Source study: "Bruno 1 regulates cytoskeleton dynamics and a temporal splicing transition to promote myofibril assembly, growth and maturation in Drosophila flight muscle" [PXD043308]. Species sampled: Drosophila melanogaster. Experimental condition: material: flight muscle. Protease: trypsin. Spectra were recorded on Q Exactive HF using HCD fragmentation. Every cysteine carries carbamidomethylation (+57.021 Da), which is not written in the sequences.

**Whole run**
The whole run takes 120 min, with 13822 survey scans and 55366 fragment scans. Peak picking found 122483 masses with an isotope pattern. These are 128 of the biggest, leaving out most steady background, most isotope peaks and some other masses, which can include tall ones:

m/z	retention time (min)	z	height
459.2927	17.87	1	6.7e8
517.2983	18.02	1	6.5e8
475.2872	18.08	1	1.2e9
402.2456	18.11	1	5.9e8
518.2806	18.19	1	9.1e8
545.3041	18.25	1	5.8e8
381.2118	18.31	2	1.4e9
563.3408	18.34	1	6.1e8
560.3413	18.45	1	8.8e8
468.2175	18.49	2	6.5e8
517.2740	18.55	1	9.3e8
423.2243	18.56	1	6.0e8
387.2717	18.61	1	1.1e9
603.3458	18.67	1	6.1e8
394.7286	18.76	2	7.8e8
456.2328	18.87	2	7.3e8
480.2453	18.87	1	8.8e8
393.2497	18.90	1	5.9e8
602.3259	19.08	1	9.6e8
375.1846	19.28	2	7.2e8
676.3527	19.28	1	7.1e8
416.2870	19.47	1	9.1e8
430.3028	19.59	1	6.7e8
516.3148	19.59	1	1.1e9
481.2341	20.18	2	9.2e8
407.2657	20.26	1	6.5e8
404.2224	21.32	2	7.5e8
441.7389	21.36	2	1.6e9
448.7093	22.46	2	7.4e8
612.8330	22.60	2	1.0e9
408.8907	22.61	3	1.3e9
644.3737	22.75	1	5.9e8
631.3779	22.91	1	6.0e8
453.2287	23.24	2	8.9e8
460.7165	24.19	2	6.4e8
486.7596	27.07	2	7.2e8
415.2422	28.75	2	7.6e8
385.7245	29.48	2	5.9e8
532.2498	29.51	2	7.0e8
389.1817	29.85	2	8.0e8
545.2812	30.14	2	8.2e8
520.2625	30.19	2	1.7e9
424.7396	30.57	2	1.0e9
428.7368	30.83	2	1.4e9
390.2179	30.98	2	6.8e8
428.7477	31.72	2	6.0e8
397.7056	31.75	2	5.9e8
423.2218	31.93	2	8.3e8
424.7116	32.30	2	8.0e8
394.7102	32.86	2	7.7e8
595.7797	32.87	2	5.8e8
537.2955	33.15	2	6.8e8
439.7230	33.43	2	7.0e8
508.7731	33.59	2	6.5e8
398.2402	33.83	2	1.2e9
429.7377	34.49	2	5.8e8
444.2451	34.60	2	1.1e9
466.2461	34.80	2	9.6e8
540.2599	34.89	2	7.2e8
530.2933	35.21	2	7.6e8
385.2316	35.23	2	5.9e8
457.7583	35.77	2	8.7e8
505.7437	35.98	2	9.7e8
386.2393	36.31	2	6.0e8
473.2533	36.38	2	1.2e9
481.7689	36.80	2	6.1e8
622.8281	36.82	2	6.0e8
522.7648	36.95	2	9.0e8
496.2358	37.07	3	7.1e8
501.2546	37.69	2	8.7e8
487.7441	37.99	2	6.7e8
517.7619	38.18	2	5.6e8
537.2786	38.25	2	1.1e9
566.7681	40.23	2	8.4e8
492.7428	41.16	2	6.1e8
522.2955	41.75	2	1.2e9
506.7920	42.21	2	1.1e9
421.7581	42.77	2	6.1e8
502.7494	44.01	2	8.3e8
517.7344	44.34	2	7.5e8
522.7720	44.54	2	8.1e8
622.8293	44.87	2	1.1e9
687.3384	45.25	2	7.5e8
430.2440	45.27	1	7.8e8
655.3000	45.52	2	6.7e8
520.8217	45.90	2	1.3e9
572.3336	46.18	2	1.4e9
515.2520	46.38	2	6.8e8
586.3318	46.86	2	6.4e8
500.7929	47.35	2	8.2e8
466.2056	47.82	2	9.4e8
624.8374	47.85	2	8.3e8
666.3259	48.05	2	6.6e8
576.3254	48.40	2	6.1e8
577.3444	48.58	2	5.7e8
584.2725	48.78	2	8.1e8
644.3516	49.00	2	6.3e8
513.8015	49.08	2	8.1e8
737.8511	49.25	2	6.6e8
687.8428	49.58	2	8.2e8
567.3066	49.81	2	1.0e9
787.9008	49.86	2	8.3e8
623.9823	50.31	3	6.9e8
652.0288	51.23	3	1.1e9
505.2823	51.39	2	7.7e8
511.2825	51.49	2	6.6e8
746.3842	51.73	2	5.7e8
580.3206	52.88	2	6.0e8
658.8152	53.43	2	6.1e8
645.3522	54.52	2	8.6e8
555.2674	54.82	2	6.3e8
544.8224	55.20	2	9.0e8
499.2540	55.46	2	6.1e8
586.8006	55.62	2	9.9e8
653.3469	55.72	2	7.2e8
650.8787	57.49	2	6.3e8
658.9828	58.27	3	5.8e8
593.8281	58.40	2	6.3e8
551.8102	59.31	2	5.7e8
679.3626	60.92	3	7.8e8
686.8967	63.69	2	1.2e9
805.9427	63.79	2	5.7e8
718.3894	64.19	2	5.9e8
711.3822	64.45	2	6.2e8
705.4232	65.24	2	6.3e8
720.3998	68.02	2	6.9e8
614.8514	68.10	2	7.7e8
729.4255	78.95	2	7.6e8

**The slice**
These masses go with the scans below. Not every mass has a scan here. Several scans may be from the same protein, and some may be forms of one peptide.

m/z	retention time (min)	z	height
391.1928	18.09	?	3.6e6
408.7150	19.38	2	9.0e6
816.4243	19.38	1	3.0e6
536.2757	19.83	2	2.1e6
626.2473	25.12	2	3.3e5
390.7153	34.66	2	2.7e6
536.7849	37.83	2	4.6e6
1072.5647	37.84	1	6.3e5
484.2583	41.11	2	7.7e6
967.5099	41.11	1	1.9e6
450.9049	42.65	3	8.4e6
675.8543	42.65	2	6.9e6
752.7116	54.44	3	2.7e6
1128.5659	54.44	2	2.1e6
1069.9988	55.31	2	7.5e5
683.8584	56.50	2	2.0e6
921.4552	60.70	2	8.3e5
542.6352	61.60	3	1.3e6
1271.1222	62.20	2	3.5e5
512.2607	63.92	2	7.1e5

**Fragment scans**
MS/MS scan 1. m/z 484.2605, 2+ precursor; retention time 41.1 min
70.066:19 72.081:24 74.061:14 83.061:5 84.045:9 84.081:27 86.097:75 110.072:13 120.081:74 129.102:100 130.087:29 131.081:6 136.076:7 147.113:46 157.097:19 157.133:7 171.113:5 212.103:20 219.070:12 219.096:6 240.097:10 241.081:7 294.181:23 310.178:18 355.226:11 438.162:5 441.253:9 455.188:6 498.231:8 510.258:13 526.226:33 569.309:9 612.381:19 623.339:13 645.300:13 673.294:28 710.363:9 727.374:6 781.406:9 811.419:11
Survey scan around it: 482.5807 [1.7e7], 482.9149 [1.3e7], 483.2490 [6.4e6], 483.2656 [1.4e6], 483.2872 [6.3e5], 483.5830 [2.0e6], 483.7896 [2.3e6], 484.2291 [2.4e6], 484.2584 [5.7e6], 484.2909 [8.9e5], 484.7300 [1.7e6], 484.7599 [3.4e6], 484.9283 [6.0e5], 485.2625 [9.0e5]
Assignments: y1 147.11, y2 310.18, y4 510.26, y5 623.34, y7 811.42, b2 157.10, y1-NH3 130.09, a2 129.10, imm V 72.08, imm T 74.06, imm E-H2O 84.05, imm K-NH3 84.08, imm L/I 86.10, imm Y 136.08
Candidate: GVTSLAEYK, 0.99
Protein: Heat shock protein 83 (Gp93, Q9VAY2)

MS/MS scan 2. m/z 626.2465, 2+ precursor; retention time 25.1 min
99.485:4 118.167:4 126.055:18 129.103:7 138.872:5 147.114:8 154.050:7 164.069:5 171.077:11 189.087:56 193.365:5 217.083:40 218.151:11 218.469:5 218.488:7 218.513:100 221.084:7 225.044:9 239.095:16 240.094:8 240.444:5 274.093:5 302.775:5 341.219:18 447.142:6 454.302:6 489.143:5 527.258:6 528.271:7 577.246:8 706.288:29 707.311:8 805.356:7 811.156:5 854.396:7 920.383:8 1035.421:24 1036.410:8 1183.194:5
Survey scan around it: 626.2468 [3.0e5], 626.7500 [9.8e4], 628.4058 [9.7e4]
Assignments: y1 147.11, y2 218.15, y5 577.25, y6 706.29, y7 805.36, y8 920.38, y9 1035.42, b2 217.08, b4 447.14, y1-H2O 129.10, a2 189.09
Candidate: SEDDVEDEDAK, 0.99
Protein: Heat shock protein 83 (Gp93, Q9VAY2)

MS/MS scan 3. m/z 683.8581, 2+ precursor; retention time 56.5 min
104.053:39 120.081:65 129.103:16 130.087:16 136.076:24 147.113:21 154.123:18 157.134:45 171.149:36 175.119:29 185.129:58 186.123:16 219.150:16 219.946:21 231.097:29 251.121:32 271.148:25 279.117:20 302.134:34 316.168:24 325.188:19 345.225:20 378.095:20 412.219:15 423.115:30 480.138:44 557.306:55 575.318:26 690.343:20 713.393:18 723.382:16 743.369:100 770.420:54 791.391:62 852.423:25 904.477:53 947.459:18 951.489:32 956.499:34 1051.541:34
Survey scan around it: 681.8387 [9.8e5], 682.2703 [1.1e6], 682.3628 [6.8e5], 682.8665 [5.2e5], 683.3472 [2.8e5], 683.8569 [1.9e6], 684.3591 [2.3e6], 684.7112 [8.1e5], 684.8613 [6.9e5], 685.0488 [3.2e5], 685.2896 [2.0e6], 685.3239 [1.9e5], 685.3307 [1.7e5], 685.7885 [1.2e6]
Assignments: y1 147.11, y5 575.32, y6 690.34, y7 791.39, y8 904.48, y9 1051.54, b2 185.13, b3 316.17, y1-H2O 129.10, y1-NH3 130.09, y5-H2O 557.31, a2 157.13, internal-MF-CO 251.12, internal-MF 279.12, imm M 104.05, imm F 120.08
Candidate: LAMFLTDSNNIK, 0.99
Protein: Lysine--tRNA ligase (Aats-lys-RC, G7H7Z0)

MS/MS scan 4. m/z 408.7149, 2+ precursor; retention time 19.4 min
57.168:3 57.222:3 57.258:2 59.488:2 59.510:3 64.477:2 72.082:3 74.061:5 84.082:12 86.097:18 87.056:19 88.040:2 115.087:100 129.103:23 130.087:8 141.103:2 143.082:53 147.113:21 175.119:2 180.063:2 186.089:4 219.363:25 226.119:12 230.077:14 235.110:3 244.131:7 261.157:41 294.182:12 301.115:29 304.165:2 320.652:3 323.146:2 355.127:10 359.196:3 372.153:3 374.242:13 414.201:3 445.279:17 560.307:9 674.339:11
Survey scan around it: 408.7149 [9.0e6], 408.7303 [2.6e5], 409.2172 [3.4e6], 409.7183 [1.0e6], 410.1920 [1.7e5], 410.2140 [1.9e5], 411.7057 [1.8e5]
Assignments: y1 147.11, y2 261.16, y3 374.24, y4 445.28, y5 560.31, b2 143.08, b4 372.15, y1-H2O 129.10, y1-NH3 130.09, y2-NH3 244.13, b4-NH3 355.13, a2 115.09, internal-AN 186.09, internal-ND 230.08, internal-AND 301.12, internal-NDAI 414.20, imm K-NH3 84.08, imm L/I 86.10, imm N 87.06, imm D 88.04
Candidate: AANDAINK, 0.99
Protein: FI07350p (CG1648-RB, C9QP80)

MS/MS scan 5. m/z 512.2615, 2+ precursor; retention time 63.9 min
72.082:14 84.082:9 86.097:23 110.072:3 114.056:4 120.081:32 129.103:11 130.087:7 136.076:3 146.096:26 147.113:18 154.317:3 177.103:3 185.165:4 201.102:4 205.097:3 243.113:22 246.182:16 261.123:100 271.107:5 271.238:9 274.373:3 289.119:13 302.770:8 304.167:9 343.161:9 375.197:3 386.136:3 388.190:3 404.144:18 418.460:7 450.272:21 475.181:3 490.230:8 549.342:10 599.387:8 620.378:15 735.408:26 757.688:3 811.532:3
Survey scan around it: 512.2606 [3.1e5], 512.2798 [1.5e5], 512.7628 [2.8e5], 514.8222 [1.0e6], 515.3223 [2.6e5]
Assignments: nothing assigned
Candidate: no reliable match

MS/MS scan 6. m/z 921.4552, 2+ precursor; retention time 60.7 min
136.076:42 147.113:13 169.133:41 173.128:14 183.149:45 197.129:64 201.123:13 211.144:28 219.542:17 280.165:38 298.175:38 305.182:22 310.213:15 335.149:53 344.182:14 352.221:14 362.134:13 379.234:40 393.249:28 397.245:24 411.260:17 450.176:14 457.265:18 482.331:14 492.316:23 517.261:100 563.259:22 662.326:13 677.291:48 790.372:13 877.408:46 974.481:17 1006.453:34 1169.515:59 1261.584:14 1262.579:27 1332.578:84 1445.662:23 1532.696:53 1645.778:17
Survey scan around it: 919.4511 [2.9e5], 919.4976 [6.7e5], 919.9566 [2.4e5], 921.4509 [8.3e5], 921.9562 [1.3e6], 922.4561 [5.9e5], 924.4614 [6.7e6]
Assignments: y1 147.11, y3 305.18, y5 517.26, y6 677.29, y7 790.37, y8 877.41, y9 1006.45, y10 1169.52, y11 1332.58, y12 1445.66, y13 1532.70, y14 1645.78, b2 197.13, b3 310.21, b4 397.25, y2-NH3 201.12, b4-H2O 379.23, b5-H2O 492.32, a2 169.13, internal-PI-CO 183.15, internal-PI 211.14, internal-PIS-H2O 280.17, internal-PIS 298.18, internal-PISI 411.26, imm Y 136.08
Candidate: VPISIYYESLCPDSAK, 0.99
Protein: GILT-like protein 1 (GILT1, Q95RA9)
Likely also present: DTYSLNENELVLDCR [z=2] - y2 335.15, y3 450.18, y4 563.26, y5 662.33, y10 1261.58

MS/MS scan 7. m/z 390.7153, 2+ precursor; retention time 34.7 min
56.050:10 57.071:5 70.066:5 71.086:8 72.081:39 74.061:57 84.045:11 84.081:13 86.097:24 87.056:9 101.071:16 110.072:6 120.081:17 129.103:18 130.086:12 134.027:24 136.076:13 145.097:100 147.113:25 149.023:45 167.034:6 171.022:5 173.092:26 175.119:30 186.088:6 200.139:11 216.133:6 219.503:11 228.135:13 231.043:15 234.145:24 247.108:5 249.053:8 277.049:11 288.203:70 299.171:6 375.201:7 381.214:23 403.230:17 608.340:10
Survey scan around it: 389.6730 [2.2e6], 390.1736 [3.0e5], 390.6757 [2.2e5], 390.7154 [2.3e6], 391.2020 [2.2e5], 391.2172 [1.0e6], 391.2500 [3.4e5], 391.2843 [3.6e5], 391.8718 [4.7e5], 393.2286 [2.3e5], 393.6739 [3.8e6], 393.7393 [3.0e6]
Assignments: y1 147.11, y2 234.15, y3 381.21, y5 608.34, b2 173.09, y1-H2O 129.10, y1-NH3 130.09, y2-H2O 216.13, a1 74.06, a2 145.10, internal-AN 186.09, internal-NL-CO 200.14, internal-NL 228.14, internal-ANL 299.17, internal-NLF 375.20, imm K-NH3 84.08, imm L/I 86.10, imm N 87.06, imm F 120.08
Candidate: TANLFSK, 0.99
Protein: FI07350p (CG1648-RB, C9QP80)

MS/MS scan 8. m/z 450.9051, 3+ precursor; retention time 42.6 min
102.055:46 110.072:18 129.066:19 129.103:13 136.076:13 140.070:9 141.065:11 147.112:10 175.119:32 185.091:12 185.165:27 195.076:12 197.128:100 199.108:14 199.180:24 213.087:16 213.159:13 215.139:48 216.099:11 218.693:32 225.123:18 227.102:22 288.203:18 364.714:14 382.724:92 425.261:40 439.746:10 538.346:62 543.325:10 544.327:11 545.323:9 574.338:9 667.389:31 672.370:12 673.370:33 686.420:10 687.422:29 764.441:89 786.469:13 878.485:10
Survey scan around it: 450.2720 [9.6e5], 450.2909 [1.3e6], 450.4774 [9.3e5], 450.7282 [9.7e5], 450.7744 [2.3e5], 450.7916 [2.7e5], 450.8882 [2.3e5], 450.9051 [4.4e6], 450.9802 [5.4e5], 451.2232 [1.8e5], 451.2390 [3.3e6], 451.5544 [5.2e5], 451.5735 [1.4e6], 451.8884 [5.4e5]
Assignments: y1 175.12, y2 288.20, y3 425.26, y4 538.35, y5 667.39, y6 764.44, y6^2+ 382.72, y7 878.49, y7^2+ 439.75, b2-H2O 225.12, a1 102.06, a2 215.14, internal-PE-CO 199.11, internal-TN 216.10, internal-PE 227.10, imm H 110.07
Candidate: ELETNPELHIR, 0.99
Protein: Heat shock protein 83 (Gp93, Q9VAY2)

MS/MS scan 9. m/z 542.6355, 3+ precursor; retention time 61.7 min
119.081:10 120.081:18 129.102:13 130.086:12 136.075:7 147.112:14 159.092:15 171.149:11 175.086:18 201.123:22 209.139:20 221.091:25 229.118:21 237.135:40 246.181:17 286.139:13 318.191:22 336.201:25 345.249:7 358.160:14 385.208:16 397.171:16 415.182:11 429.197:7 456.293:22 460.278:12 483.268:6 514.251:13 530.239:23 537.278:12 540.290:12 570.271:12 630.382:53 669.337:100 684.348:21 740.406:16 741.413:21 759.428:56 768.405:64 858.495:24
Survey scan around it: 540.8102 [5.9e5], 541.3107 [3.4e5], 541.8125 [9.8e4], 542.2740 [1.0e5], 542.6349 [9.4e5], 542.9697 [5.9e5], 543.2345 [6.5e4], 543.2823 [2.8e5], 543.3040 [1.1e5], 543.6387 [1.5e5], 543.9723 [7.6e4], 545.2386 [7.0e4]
Assignments: y1 147.11, y2 246.18, y3 345.25, y4 460.28, y6 630.38, y7 759.43, y8 858.50, b2 237.14, b3 336.20, b4 483.27, b5 540.29, b6 669.34, b7 768.41, b14^2+ 740.41, y1-H2O 129.10, y1-NH3 130.09, y7-H2O 741.41, b3-H2O 318.19, a2 209.14, internal-EV-CO 201.12, internal-EV 229.12, internal-GEV 286.14, internal-GEVV 385.21, internal-EGLD 415.18, imm F 120.08
Candidate: HVVFGEVVEGLDVVK, 0.99
Protein: Peptidyl-prolyl cis-trans isomerase (Cyp1, P25007)

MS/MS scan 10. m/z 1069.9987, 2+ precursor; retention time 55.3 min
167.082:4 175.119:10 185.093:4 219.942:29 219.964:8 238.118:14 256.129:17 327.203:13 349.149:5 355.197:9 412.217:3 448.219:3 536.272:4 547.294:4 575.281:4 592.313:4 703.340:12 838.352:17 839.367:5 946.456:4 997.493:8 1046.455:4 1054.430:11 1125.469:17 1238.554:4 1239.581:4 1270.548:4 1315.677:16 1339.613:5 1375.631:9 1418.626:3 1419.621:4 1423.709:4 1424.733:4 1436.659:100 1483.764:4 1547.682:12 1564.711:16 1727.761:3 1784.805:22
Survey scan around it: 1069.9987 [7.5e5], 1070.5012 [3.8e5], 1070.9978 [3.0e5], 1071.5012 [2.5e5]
Assignments: nothing assigned
Candidate: no reliable match

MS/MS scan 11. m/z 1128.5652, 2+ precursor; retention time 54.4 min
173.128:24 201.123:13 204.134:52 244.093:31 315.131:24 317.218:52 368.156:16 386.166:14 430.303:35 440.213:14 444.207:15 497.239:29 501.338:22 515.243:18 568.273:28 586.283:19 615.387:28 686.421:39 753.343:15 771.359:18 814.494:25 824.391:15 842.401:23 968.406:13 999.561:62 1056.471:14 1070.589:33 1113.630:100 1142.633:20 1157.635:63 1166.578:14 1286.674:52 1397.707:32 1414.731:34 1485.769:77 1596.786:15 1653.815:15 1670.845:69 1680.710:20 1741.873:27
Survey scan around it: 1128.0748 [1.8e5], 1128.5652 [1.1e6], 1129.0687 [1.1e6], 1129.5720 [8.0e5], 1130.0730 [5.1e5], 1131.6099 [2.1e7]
Assignments: y2 204.13, y3 317.22, y4 430.30, y5 501.34, y6 615.39, y7 686.42, y10 999.56, y11 1070.59, y12 1157.64, y13 1286.67, y14 1414.73, y15 1485.77, y17 1670.85, y18 1741.87, b2 201.12, b4 444.21, b5 515.24, b6 586.28, b8 771.36, b9 842.40, y14-NH3 1397.71, y16-NH3 1596.79, y17-NH3 1653.82, b5-H2O 497.24, b6-H2O 568.27, b8-H2O 753.34, b9-H2O 824.39, a2 173.13, internal-QD 244.09, internal-QDA 315.13, internal-QDAA 386.17
Candidate: TVQDAAGQAQESAGQQANALLGK, 0.99
Protein: FI07350p (CG1648-RB, C9QP80)

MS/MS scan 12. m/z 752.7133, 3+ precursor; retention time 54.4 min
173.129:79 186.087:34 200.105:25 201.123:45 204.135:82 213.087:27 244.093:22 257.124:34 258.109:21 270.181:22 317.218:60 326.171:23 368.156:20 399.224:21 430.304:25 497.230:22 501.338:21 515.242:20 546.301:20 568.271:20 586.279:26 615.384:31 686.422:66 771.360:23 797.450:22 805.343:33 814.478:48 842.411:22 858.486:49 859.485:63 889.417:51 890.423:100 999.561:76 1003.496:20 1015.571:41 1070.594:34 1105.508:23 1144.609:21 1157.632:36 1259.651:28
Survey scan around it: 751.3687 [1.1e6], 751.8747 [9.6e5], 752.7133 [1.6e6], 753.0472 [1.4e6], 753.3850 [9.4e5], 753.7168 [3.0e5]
Same neutral mass as scan 11, at another charge and at about the same time. The peaks in common include that scan's y3, y4, y5, y6, y7, y10, y11 and y12.
Assignments: y2 204.14, y3 317.22, y4 430.30, y5 501.34, y6 615.38, y7 686.42, y8 814.48, y10 999.56, y11 1070.59, y12 1157.63, b2 201.12, b5 515.24, b6 586.28, b8 771.36, b9 842.41, y8-NH3 797.45, y8-NH3^2+ 399.22, b5-H2O 497.23, b6-H2O 568.27, a2 173.13, internal-GQ 186.09, internal-QA 200.11, internal-QD 244.09, internal-QQ 257.12, internal-QE 258.11
Candidate: TVQDAAGQAQESAGQQANALLGK, 0.99
Protein: FI07350p (CG1648-RB, C9QP80)

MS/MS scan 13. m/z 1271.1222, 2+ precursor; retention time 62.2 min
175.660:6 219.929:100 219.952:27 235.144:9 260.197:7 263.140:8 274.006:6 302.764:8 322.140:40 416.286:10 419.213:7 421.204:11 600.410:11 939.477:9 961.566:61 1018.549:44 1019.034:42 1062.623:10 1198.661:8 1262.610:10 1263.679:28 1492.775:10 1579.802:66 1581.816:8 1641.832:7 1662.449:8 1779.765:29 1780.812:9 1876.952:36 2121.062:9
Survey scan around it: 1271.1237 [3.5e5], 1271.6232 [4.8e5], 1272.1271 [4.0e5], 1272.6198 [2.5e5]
Assignments: y2 260.20, y4 416.29, y6 600.41, y9 961.57, y10 1062.62, y12 1263.68, y14 1492.78, y15 1579.80, y18 1876.95, y20 2121.06, b3 322.14, b4 421.20, p-NH3^2+ 1262.61, internal-YV-CO 235.14, internal-YV 263.14
Candidate: TGYVEDPTVSNDSNTPTYALGVLK, 0.90
Protein: Glucose-6-phosphate 1-dehydrogenase (G6pd, P12646)

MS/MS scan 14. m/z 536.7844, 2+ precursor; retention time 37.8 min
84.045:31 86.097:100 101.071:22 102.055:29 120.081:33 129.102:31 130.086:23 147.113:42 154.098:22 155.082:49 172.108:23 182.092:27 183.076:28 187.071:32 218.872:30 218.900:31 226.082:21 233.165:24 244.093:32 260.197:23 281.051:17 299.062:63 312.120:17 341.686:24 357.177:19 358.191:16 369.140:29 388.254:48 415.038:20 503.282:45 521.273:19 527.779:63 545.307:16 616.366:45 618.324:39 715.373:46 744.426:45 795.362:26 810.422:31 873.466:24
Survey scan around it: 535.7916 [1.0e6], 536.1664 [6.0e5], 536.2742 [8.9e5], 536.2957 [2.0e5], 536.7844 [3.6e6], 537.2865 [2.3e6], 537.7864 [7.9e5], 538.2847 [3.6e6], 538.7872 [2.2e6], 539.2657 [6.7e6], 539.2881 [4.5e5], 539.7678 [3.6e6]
Assignments: y1 147.11, y2 260.20, y4 388.25, y5 503.28, y6 616.37, y8 744.43, y9 873.47, y1-H2O 129.10, y1-NH3 130.09, b2-H2O 182.09, b2-NH3 183.08, b3-NH3 312.12, b4-NH3 369.14, b9-H2O 795.36, a1 101.07, a2 172.11, p-H2O^2+ 527.78, internal-EG 187.07, internal-DGA 244.09, internal-GAID 357.18, imm E-H2O 84.05, imm L/I 86.10, imm E 102.06
Candidate: QAEGAIDGALK, 0.99
Protein: FI07350p (CG1648-RB, C9QP80)

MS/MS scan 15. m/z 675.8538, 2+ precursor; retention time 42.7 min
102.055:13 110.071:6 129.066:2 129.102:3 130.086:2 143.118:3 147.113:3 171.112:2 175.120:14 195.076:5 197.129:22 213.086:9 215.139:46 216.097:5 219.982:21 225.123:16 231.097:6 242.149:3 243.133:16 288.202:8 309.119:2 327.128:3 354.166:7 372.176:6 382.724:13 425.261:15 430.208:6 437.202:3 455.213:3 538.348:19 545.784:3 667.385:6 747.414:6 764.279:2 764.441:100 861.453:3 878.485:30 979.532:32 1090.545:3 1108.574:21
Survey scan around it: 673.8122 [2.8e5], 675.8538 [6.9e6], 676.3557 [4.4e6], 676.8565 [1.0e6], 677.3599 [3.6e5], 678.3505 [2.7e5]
The same neutral mass as scan 8, in a different charge state and at about the same time. The peaks in common include scan 8's y1, y2, y3, y4, y5, y6, y6^2+ and y7.
Assignments: y1 175.12, y2 288.20, y3 425.26, y4 538.35, y5 667.39, y6 764.44, y6^2+ 382.72, y7 878.49, y8 979.53, y9 1108.57, b2 243.13, b3 372.18, y6-NH3 747.41, y7-NH3 861.45, y9-H2O^2+ 545.78, b2-H2O 225.12, b3-H2O 354.17, b4-H2O 455.21, a1 102.06, a2 215.14, internal-ET-H2O 213.09, internal-TN 216.10, internal-ET 231.10, imm H 110.07
Candidate: ELETNPELHIR, 0.99
Protein: Heat shock protein 83 (Gp93, Q9VAY2)

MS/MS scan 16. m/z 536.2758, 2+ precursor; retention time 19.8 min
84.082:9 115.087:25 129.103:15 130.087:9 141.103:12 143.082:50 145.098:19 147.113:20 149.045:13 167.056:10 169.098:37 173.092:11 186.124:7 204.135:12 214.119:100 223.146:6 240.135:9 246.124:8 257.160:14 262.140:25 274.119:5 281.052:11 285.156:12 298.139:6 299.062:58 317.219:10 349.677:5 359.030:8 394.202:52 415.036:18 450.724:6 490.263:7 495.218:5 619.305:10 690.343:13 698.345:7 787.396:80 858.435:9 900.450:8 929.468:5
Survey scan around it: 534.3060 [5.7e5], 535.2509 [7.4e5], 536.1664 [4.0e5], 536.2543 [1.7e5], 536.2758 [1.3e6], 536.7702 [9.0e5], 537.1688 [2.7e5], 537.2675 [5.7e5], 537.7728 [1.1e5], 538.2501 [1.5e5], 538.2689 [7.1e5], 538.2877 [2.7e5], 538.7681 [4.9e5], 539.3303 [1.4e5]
Assignments: y1 147.11, y2 204.14, y5 490.26, y6 619.31, y7 690.34, y8 787.40, y8^2+ 394.20, y9 858.44, y10 929.47, b2 143.08, b3 214.12, b4 285.16, y1-H2O 129.10, y1-NH3 130.09, y3-H2O 257.16, a2 115.09, a3 186.12, internal-AP-CO 141.10, internal-TA-CO 145.10, internal-AP 169.10, internal-TA 173.09, internal-AAP 240.14, internal-PAE 298.14, imm K-NH3 84.08
Candidate: AAAAPAENTAGK, 0.99
Protein: Lysine--tRNA ligase (Aats-lys-RC, G7H7Z0)

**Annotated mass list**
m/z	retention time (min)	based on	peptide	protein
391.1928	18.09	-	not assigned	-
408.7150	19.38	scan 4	AANDAINK	FI07350p (C9QP80)
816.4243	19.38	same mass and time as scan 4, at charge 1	AANDAINK	FI07350p (C9QP80)
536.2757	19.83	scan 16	AAAAPAENTAGK	Aats-lys-RC
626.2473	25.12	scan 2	SEDDVEDEDAK	Gp93
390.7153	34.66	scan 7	TANLFSK	FI07350p (C9QP80)
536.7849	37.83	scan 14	QAEGAIDGALK	FI07350p (C9QP80)
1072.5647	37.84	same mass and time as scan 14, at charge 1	QAEGAIDGALK	FI07350p (C9QP80)
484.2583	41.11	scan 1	GVTSLAEYK	Gp93
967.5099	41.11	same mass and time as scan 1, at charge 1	GVTSLAEYK	Gp93
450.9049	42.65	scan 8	ELETNPELHIR	Gp93
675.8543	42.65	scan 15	ELETNPELHIR	Gp93
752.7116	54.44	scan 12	TVQDAAGQAQESAGQQANALLGK	FI07350p (C9QP80)
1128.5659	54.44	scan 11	TVQDAAGQAQESAGQQANALLGK	FI07350p (C9QP80)
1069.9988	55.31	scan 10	not assigned	-
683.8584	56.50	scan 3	LAMFLTDSNNIK	Aats-lys-RC
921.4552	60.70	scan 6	VPISIYYESLCPDSAK	GILT1
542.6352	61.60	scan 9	HVVFGEVVEGLDVVK	Cyp1
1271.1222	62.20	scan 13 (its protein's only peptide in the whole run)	TGYVEDPTVSNDSNTPTYALGVLK	G6pd (rests on one peptide)
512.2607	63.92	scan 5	not assigned	-

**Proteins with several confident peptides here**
- Scans 1, 2, 8 and 15: 3 peptides of Heat shock protein 83 (Gp93, Q9VAY2). These scans cover residues 124-134, 302-312 and 517-525 of its 787 residues.
- Scans 3 and 16: 2 peptides of Lysine--tRNA ligase (Aats-lys-RC, G7H7Z0). These scans cover residues 63-74 and 570-581 of its 607 residues.
- Scans 4, 7, 11, 12 and 14: 4 peptides of FI07350p (CG1648-RB, C9QP80). These scans cover residues 27-33, 154-161, 176-186 and 213-235 of its 241 residues.